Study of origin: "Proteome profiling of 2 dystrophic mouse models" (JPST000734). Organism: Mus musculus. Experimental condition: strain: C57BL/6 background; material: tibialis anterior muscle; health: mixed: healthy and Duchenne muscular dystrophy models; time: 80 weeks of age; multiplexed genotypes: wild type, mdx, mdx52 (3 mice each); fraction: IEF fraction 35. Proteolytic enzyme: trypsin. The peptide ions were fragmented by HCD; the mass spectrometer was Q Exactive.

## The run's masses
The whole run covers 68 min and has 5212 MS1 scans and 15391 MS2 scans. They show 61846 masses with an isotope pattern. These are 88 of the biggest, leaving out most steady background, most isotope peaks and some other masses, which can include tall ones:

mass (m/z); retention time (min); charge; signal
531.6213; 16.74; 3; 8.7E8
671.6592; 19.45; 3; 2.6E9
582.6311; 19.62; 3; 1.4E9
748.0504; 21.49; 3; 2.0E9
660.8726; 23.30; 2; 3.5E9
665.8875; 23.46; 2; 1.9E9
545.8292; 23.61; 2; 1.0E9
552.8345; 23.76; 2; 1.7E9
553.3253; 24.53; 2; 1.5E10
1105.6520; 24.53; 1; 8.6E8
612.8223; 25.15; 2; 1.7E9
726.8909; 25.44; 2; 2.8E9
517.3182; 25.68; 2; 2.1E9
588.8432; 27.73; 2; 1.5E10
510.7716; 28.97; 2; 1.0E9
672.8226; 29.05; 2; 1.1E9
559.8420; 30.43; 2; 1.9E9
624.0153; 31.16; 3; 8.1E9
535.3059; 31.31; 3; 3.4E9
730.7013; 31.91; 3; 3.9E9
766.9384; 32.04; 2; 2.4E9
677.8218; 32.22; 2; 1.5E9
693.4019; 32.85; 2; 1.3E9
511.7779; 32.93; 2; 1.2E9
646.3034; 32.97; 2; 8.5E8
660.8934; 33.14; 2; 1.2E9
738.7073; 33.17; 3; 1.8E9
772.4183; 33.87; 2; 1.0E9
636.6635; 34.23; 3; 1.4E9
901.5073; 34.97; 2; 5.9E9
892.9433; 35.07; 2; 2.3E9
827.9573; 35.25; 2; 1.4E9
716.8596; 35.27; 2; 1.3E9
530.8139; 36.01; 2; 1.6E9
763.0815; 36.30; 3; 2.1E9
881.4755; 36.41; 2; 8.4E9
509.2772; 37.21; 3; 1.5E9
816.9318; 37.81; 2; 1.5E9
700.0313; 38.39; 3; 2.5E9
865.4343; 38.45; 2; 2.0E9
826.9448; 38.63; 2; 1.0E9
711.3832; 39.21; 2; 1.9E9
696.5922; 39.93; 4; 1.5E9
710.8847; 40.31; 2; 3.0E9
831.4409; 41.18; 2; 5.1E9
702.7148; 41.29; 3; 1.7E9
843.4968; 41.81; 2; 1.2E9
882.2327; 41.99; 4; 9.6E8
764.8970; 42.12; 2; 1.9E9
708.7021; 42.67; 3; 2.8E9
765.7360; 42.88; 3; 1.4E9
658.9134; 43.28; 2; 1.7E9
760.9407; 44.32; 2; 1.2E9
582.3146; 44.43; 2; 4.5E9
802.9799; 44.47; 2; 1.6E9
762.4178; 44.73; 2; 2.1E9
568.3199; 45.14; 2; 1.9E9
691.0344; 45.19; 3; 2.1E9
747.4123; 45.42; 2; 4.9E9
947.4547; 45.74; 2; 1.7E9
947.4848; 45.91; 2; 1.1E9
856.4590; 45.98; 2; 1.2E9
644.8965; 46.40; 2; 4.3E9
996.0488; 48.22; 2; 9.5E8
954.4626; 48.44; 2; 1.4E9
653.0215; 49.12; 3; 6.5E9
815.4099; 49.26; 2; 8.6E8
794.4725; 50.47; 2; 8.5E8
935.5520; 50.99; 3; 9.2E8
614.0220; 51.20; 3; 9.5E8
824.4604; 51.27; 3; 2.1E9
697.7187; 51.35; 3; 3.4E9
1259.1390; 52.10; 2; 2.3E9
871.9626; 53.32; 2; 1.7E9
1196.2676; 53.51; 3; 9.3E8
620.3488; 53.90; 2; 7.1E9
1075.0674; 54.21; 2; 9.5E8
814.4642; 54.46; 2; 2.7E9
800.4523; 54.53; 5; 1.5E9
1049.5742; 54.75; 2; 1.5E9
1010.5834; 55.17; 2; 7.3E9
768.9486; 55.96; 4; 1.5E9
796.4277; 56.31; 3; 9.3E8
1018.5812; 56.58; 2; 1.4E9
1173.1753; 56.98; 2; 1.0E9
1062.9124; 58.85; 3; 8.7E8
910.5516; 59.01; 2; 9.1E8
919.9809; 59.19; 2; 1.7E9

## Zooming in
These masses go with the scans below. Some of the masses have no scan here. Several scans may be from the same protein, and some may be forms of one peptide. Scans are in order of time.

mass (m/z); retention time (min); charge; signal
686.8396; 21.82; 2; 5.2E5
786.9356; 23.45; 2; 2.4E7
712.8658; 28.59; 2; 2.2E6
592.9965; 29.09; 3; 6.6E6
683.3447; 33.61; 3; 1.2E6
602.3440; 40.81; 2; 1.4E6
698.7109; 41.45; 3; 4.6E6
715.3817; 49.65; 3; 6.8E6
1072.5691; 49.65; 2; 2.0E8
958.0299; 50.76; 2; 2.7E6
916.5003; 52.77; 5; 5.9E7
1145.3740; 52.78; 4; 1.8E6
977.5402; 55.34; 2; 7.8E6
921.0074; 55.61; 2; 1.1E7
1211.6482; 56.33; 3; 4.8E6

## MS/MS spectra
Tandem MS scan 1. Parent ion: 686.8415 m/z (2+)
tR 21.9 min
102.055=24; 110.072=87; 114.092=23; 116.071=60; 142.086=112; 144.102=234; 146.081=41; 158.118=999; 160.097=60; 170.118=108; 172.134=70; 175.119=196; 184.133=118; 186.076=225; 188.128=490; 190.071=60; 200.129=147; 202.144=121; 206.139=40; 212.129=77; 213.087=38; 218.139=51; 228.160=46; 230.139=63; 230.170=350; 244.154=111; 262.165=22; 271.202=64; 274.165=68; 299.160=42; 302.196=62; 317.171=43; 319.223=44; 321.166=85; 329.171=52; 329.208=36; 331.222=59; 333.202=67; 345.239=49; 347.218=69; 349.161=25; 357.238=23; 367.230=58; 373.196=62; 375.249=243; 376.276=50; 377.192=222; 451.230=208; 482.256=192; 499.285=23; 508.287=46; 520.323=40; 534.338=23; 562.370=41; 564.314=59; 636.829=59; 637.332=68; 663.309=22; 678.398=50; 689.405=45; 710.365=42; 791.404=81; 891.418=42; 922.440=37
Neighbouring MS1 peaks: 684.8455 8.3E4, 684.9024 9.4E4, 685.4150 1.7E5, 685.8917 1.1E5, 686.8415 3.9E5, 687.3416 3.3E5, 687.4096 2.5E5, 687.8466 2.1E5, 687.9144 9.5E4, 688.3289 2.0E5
Best match: (+229.16)-HDK(+100.02)PDFER
Est. probability: 0.40
Could also be: none
Peak identities:
| m/z | ion |
|---|---|
| 102.055 | E immonium |
| 110.072 | H immonium |
| 175.119 | y1 |
| 230.170 | intact tag |
| 367.230 | b1 |
| 451.230 | y3 |
| 482.256 | b2 |
| 663.309 | y5 |
| 710.365 | b3 |
| 891.418 | y6 |
| 922.440 | b5 |

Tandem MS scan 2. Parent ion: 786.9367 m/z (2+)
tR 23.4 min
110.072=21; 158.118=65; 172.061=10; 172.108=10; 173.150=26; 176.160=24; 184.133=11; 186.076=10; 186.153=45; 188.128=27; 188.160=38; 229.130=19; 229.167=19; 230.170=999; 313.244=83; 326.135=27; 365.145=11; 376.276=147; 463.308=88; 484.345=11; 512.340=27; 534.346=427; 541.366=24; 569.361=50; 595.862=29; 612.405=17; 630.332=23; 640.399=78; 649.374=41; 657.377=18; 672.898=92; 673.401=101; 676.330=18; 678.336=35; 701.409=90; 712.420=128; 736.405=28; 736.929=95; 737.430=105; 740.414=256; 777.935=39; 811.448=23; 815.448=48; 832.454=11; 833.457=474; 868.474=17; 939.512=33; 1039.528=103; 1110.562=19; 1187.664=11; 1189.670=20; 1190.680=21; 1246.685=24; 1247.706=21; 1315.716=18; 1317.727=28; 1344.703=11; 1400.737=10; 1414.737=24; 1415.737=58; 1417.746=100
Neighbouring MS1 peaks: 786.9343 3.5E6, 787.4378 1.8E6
Best match: (+229.16)-AGPGK(+100.02)PSDASK(+229.16)
Est. probability: 0.85
Could also be: none
Peak identities:
| m/z | ion |
|---|---|
| 230.170 | intact tag |
| 376.276 | y1 |
| 463.308 | y2 |
| 534.346 | y3 |
| 649.374 | y4 |
| 712.420 | a5 |
| 736.405 | y5 |
| 740.414 | b5 |
| 777.935 | precursor-18^2 |
| 815.448 | y6-18 |
| 833.457 | y6 |
| 1039.528 | b8 |
| 1110.562 | b9 |

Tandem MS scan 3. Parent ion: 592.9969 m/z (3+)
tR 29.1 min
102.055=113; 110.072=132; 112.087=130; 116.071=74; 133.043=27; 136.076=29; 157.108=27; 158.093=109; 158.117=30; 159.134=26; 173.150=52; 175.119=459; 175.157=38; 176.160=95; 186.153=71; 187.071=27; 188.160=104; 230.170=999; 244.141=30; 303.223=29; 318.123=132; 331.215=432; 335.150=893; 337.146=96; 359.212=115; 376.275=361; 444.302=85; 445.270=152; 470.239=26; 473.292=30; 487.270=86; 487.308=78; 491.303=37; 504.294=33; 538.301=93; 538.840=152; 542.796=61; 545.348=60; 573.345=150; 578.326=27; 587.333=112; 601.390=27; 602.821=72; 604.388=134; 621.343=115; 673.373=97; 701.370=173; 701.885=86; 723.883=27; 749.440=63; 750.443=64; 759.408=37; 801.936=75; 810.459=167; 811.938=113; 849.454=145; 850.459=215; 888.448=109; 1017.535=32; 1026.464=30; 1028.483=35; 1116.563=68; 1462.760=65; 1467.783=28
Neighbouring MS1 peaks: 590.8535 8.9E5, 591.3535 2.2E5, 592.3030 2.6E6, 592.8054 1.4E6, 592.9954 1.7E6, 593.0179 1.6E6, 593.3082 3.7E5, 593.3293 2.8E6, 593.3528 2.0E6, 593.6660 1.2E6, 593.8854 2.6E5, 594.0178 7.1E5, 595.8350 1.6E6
Best match: (+229.16)-TIEEGELDK(+229.16)ER
Est. probability: 0.99
Could also be: none
Peak identities:
| m/z | ion |
|---|---|
| 102.055 | E immonium |
| 112.087 | R-17 immonium |
| 157.108 | y1-18 |
| 158.093 | y1-17 |
| 175.119 | y1 |
| 230.170 | intact tag |
| 303.223 | a1 |
| 331.215 | b1 |
| 444.302 | b2 |
| 445.270 | y5^2 |
| 538.301 | y7^2 |
| 545.348 | a3 |
| 573.345 | b3 |
| 602.821 | y8^2 |
| 723.883 | y10^2 |
| 759.408 | b5 |
| 801.936 | b10^2 |
| 888.448 | b6 |
| 1116.563 | b8 |

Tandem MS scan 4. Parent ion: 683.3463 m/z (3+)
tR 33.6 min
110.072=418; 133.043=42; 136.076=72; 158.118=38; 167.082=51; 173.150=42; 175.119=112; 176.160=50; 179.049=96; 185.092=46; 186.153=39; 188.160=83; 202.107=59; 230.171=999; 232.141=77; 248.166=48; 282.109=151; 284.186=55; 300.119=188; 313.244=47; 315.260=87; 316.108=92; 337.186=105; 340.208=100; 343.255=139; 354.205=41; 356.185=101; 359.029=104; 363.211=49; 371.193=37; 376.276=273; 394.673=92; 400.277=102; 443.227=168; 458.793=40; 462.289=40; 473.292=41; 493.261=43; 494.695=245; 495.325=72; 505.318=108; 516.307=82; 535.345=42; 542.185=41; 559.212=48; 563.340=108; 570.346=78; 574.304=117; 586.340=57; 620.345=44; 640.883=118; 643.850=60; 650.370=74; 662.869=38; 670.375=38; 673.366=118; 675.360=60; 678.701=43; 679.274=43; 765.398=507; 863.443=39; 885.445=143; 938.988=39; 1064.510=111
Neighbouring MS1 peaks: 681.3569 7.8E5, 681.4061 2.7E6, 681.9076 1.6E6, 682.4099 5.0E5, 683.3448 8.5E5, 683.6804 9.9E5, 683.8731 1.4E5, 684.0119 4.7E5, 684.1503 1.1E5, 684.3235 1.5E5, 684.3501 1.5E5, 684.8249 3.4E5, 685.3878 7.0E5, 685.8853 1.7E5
Best match: (+229.16)-IGYSDPSDVPDK(+229.16)HC(+57.02)
Est. probability: 0.99
Could also be: none
Peak identities:
| m/z | ion |
|---|---|
| 110.072 | H immonium |
| 133.043 | C(cam) immonium |
| 136.076 | Y immonium |
| 179.049 | y1 |
| 230.171 | intact tag |
| 282.109 | int. SDP-18 |
| 300.119 | int. SDP |
| 315.260 | a1 |
| 316.108 | y2 |
| 337.186 | y3^2 |
| 343.255 | b1 |
| 400.277 | b2 |
| 443.227 | y5^2 |
| 535.345 | a3 |
| 563.340 | b3 |
| 570.346 | int. PDK(+229.16) |
| 650.370 | b4 |
| 673.366 | y3 |
| 765.398 | b5 |
| 885.445 | y5 |
| 1064.510 | b8 |

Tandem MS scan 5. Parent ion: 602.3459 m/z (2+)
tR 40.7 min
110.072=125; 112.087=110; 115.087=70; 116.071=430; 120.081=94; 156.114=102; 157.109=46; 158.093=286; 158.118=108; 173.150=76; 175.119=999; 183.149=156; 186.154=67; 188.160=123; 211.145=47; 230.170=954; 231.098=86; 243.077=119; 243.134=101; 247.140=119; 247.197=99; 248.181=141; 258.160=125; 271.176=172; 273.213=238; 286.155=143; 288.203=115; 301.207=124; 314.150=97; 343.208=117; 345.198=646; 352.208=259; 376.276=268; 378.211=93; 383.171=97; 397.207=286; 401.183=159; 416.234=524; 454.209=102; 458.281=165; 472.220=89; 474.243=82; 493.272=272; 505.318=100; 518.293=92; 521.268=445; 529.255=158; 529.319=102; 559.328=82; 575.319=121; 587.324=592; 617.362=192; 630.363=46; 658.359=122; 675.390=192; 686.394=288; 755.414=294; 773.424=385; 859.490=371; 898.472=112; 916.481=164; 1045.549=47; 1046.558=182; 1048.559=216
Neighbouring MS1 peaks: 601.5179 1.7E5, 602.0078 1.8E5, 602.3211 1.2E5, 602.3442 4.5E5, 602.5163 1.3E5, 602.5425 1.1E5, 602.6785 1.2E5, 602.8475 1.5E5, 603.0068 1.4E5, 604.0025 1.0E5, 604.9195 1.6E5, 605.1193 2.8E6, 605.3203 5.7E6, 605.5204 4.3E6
Best match: (+229.16)-DLEVSE(+14.02)IR
Est. probability: 0.90
Could also be: none
Peak identities:
| m/z | ion |
|---|---|
| 112.087 | R-17 immonium |
| 157.109 | y1-18 |
| 158.093 | y1-17 |
| 175.119 | y1 |
| 230.170 | intact tag |
| 271.176 | y2-17 |
| 288.203 | y2 |
| 345.198 | b1 |
| 458.281 | b2 |
| 518.293 | y4 |
| 559.328 | a3 |
| 587.324 | b3 |
| 617.362 | y5 |
| 686.394 | b4 |
| 755.414 | b5-18 |
| 773.424 | b5 |
| 859.490 | y7 |
| 898.472 | b6-18 |
| 916.481 | b6 |

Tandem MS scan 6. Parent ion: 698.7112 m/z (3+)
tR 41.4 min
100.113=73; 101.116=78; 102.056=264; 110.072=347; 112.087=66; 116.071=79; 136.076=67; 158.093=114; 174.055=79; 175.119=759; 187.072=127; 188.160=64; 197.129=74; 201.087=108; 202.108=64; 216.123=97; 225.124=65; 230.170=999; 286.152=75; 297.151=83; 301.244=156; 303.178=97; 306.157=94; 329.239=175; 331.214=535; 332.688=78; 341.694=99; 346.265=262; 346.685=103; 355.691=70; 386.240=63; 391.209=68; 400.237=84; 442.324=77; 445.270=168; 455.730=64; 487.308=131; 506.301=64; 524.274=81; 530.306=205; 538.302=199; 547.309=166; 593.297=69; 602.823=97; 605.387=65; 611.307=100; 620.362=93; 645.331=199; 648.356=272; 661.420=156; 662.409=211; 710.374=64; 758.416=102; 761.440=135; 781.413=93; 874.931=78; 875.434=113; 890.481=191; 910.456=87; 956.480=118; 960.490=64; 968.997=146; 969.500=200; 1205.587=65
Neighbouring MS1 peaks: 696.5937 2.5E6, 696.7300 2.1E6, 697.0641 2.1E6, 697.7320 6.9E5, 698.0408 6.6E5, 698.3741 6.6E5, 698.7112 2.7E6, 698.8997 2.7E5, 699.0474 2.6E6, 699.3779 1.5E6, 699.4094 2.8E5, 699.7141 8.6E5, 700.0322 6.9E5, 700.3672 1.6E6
Compared with scan 3, this peptide measures about 317.14 Da heavier. Recurring here: scan 3's y1, y5^2, y7^2 and y8^2. Moved by the same mass: scan 3's b1 to 648.356 (b3 here), b2 to 761.440 (b4 here), b3 to 890.481 (b5 here), b6 to 1205.587 (b8 here).
Best match: (+229.16)-VW(+31.99)TIEEGELDK(+229.16)ER
Est. probability: 0.90
Could also be: none
Peak identities:
| m/z | ion |
|---|---|
| 102.056 | E immonium |
| 112.087 | R-17 immonium |
| 158.093 | y1-17 |
| 175.119 | y1 |
| 230.170 | intact tag |
| 286.152 | y2-18 |
| 301.244 | a1 |
| 329.239 | b1 |
| 331.214 | y3^2 |
| 445.270 | y5^2 |
| 538.302 | y7^2 |
| 547.309 | b2 |
| 602.823 | y8^2 |
| 620.362 | a3 |
| 648.356 | b3 |
| 661.420 | y3 |
| 761.440 | b4 |
| 874.931 | y12-17^2 |
| 875.434 | y12-17^2 13C |
| 890.481 | b5 |
| 1205.587 | b8 |

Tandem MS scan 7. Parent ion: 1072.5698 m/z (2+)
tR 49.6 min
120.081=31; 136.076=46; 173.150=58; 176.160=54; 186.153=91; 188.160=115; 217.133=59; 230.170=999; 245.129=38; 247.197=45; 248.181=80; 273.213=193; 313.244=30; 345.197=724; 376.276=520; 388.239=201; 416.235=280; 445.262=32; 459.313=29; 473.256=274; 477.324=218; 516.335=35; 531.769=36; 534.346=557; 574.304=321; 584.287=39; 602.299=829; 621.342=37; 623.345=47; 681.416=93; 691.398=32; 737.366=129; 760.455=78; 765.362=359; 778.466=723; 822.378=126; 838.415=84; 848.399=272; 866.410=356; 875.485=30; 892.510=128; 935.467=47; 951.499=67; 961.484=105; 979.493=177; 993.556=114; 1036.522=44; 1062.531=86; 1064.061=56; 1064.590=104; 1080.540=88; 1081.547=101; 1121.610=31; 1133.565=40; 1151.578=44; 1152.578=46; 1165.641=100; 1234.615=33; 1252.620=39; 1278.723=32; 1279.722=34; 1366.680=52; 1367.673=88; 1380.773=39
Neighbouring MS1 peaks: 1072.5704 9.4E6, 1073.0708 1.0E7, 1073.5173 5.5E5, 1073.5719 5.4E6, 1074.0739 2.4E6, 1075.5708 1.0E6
Best match: (+229.16)-DAGEYTITATNPFGTK(+229.16)
Est. probability: 0.99
Could also be: none
Peak identities:
| m/z | ion |
|---|---|
| 120.081 | F immonium |
| 136.076 | Y immonium |
| 217.133 | int. PF-28 |
| 230.170 | intact tag |
| 245.129 | int. PF |
| 345.197 | b1 |
| 376.276 | y1 |
| 388.239 | a2 |
| 416.235 | b2 |
| 445.262 | a3 |
| 459.313 | y2-18 |
| 473.256 | b3 |
| 477.324 | y2 |
| 516.335 | y3-18 |
| 534.346 | y3 |
| 574.304 | a4 |
| 584.287 | b4-18 |
| 602.299 | b4 |
| 681.416 | y4 |
| 737.366 | a5 |
| 760.455 | y5-18 |
| 765.362 | b5 |
| 778.466 | y5 |
| 838.415 | a6 |
| 848.399 | b6-18 |
| 866.410 | b6 |
| 875.485 | y6-17 |
| 892.510 | y6 |
| 951.499 | a7 |
| 961.484 | b7-18 |
| 979.493 | b7 |
| 993.556 | y7 |
| 1062.531 | b8-18 |
| 1064.061 | precursor-17^2 |
| 1064.590 | y8 |
| 1080.540 | b8 |
| 1081.547 | b8 13C |
| 1133.565 | b9-18 |
| 1151.578 | b9 |
| 1152.578 | b9 13C |
| 1165.641 | y9 |
| 1234.615 | b10-18 |
| 1252.620 | b10 |
| 1278.723 | y10 |
| 1279.722 | y10 13C |
| 1366.680 | b11 |

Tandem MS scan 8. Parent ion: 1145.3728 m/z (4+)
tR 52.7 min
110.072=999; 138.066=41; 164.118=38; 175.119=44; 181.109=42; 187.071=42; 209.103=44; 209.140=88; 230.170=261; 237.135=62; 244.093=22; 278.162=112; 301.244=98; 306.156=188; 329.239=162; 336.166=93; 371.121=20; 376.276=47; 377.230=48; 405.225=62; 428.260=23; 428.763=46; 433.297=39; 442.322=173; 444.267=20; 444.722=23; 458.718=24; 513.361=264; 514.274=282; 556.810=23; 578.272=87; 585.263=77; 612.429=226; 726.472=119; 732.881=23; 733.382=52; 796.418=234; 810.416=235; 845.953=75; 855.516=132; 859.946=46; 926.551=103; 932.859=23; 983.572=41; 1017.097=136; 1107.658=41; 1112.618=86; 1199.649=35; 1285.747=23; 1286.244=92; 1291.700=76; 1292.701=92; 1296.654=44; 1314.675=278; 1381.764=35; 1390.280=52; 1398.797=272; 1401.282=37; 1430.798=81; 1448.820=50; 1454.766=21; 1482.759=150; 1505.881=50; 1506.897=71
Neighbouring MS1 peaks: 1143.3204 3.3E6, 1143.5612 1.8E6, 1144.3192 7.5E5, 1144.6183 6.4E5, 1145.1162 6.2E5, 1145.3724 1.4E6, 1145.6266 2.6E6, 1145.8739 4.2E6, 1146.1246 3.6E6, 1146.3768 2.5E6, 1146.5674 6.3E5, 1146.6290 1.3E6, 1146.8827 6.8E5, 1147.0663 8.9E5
Best match: (+229.16)-VLAVNEAGESDPAHVPEPVLVK(+229.16)DRLEPPELILDANM(+15.99)AR
Est. probability: 0.90
Could also be: none
Peak identities:
| m/z | ion |
|---|---|
| 110.072 | H immonium |
| 175.119 | y1 |
| 181.109 | int. AH-28 |
| 187.071 | int. GE |
| 209.103 | int. AH |
| 209.140 | int. HV-28 |
| 230.170 | intact tag |
| 237.135 | int. HV |
| 244.093 | int. NE |
| 301.244 | a1 |
| 306.156 | int. PAH |
| 329.239 | b1 |
| 405.225 | int. PAHV |
| 442.322 | b2 |
| 513.361 | b3 |
| 514.274 | y5-64 |
| 578.272 | y5 |
| 612.429 | b4 |
| 726.472 | b5 |
| 810.416 | b14^2 |
| 855.516 | b6 |
| 859.946 | b15^2 |
| 926.551 | b7 |
| 983.572 | b8 |
| 1112.618 | b9 |
| 1199.649 | b10 |
| 1291.700 | y12-64 |
| 1292.701 | y12-64 13C |
| 1296.654 | b11-18 |
| 1314.675 | b11 |
| 1398.797 | y23-64^2 |
| 1430.798 | y23^2 |
| 1454.766 | a13 |
| 1482.759 | b13 |

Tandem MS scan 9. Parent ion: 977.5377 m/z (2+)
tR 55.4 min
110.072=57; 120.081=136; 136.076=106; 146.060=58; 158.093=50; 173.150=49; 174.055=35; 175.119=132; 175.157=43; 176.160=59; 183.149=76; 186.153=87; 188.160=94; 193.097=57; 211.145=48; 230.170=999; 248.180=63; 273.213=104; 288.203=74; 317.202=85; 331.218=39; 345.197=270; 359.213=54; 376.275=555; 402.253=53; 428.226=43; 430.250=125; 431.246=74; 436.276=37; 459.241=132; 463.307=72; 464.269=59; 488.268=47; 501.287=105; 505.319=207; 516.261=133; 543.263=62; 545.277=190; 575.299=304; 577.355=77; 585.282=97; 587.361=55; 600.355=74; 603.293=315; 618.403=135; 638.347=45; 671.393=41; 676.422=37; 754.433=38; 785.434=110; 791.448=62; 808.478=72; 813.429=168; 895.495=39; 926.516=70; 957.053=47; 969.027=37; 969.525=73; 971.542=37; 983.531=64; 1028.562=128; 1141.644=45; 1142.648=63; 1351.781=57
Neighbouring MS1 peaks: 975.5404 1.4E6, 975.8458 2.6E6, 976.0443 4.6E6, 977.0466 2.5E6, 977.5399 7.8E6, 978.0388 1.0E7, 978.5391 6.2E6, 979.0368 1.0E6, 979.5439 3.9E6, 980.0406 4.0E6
Best match: (+229.16)-DNGSPILGYW(+3.99)LEK(+229.16)
Est. probability: 0.90
Could also be: none
Peak identities:
| m/z | ion |
|---|---|
| 136.076 | Y immonium |
| 183.149 | int. PI-28 |
| 211.145 | int. PI |
| 230.170 | intact tag |
| 317.202 | a1 |
| 345.197 | b1 |
| 376.275 | y1 |
| 431.246 | a2 |
| 459.241 | b2 |
| 488.268 | a3 |
| 505.319 | y2 |
| 516.261 | b3 |
| 575.299 | a4 |
| 585.282 | b4-18 |
| 603.293 | b4 |
| 618.403 | y3 |
| 785.434 | a6 |
| 791.448 | y4-17 |
| 808.478 | y4 |
| 813.429 | b6 |
| 926.516 | b7 |
| 969.027 | precursor-17^2 |
| 969.525 | precursor-17^2 13C |
| 971.542 | y5 |
| 983.531 | b8 |
| 1028.562 | y6 |
| 1141.644 | y7 |
| 1142.648 | y7 13C |
| 1351.781 | y9 |

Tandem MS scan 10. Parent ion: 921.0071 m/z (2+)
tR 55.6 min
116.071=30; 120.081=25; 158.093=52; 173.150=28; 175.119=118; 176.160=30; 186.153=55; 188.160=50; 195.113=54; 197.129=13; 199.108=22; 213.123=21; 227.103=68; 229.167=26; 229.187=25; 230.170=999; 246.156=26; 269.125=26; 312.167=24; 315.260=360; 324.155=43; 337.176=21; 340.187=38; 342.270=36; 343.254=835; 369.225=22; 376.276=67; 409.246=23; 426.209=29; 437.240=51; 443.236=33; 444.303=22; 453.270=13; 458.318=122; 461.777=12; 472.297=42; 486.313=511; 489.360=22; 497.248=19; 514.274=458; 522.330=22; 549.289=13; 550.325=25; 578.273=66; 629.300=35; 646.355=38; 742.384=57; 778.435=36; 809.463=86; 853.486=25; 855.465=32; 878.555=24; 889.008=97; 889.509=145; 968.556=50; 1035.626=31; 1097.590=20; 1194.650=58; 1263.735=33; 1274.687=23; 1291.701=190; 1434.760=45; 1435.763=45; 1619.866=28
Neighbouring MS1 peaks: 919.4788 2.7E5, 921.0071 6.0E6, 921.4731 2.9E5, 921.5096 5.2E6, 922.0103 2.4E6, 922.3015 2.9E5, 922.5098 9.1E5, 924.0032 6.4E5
Best match: (+229.16)-LE(+14.02)PPELILDANM(+15.99)AR
Est. probability: 0.80
Could also be: (+229.16)-LEPPE(+14.02)LILDANM(+15.99)AR (0.10)
The peaks do not settle the modification site.
Peak identities for the leading candidate:
| m/z | ion |
|---|---|
| 158.093 | y1-17 |
| 175.119 | y1 |
| 230.170 | intact tag |
| 246.156 | y2 |
| 315.260 | a1 |
| 324.155 | int. PPE |
| 340.187 | int. PEL |
| 343.254 | b1 |
| 437.240 | int. PPEL |
| 443.236 | y4-64 |
| 453.270 | int. PELI |
| 458.318 | a2 |
| 486.313 | b2 |
| 514.274 | y5-64 |
| 550.325 | int. PPELI |
| 578.273 | y5 |
| 629.300 | y6-64 |
| 742.384 | y7-64 |
| 809.463 | b5 |
| 855.465 | y8-64 |
| 889.008 | precursor-64^2 |
| 889.509 | precursor-64^2 13C |
| 968.556 | y9-64 |
| 1035.626 | b7 |
| 1097.590 | y10-64 |
| 1194.650 | y11-64 |
| 1263.735 | b9 |
| 1291.701 | y12-64 |
| 1434.760 | y13-64 |
| 1435.763 | y13-64 13C |

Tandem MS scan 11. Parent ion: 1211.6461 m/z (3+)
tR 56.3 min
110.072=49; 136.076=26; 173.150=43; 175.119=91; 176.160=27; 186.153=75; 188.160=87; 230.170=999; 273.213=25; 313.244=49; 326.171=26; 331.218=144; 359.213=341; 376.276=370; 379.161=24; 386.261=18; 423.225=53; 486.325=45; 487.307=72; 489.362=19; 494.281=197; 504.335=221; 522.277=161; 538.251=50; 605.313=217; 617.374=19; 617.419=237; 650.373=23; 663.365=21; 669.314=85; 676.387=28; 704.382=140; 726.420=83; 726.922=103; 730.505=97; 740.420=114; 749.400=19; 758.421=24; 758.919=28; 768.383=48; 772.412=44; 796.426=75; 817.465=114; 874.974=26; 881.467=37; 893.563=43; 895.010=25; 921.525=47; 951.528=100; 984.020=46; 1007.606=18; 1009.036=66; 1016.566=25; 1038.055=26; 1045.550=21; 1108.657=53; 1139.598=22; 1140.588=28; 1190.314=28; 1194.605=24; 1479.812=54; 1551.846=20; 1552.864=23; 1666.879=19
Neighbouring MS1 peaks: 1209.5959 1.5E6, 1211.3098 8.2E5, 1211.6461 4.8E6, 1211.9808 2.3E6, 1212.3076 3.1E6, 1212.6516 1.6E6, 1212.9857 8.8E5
Best match: (+229.16)-EYM(+15.99)VISW(+31.99)K(+229.16)PPLDDGGSEITNYIIEK(+229.16)
Est. probability: 0.40
Could also be: none
Peak identities:
| m/z | ion |
|---|---|
| 136.076 | Y immonium |
| 230.170 | intact tag |
| 326.171 | int. PLD |
| 331.218 | a1 |
| 359.213 | b1 |
| 376.276 | y1 |
| 379.161 | int. TNY |
| 423.225 | int. PPLD |
| 487.307 | y2-18 |
| 494.281 | a2 |
| 522.277 | b2 |
| 538.251 | int. PPLDD |
| 605.313 | b3-64 |
| 663.365 | int. SW(+31.99)K(+229.16) |
| 669.314 | b3 |
| 676.387 | y9^2 |
| 704.382 | b4-64 |
| 768.383 | b4 |
| 772.412 | b8^2 |
| 817.465 | b5-64 |
| 881.467 | b5 |
| 1045.550 | y17^2 |
| 1190.314 | precursor-64^3 |

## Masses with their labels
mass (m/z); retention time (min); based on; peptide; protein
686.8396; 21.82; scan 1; (+229.16)-HDK(+100.02)PDFER (only a guess); Ttn, if the peptide is right
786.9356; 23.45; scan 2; (+229.16)-AGPGK(+100.02)PSDASK(+229.16); Ttn
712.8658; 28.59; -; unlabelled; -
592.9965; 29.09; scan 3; (+229.16)-TIEEGELDK(+229.16)ER; Ttn
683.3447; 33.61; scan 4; (+229.16)-IGYSDPSDVPDK(+229.16)HC(+57.02); Ttn
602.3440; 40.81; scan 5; (+229.16)-DLEVSE(+14.02)IR; Ttn
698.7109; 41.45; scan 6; (+229.16)-VW(+31.99)TIEEGELDK(+229.16)ER; Ttn
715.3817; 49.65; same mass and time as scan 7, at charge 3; (+229.16)-DAGEYTITATNPFGTK(+229.16); Ttn
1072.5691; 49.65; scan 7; (+229.16)-DAGEYTITATNPFGTK(+229.16); Ttn
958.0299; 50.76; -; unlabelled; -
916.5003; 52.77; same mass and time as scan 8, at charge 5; (+229.16)-VLAVNEAGESDPAHVPEPVLVK(+229.16)DRLEPPELILDANM(+15.99)AR; Ttn
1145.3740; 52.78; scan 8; (+229.16)-VLAVNEAGESDPAHVPEPVLVK(+229.16)DRLEPPELILDANM(+15.99)AR; Ttn
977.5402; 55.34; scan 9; (+229.16)-DNGSPILGYW(+3.99)LEK(+229.16); Ttn
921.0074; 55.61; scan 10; (+229.16)-LE(+14.02)PPELILDANM(+15.99)AR (site uncertain); Ttn
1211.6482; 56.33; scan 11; (+229.16)-EYM(+15.99)VISW(+31.99)K(+229.16)PPLDDGGSEITNYIIEK(+229.16) (only a guess); Ttn, if the peptide is right

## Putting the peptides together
- Scans 2, 3, 4, 5, 6, 7, 8, 9 and 10: 9 peptides of Titin (Ttn, A2ASS6). These scans cover residues 16717-16729, 16926-16938, 18978-19015, 19104-19111, 21357-21367, 21459-21472 and 22235-22250 of its 35213 residues. Scans 1 and 11 may belong here too.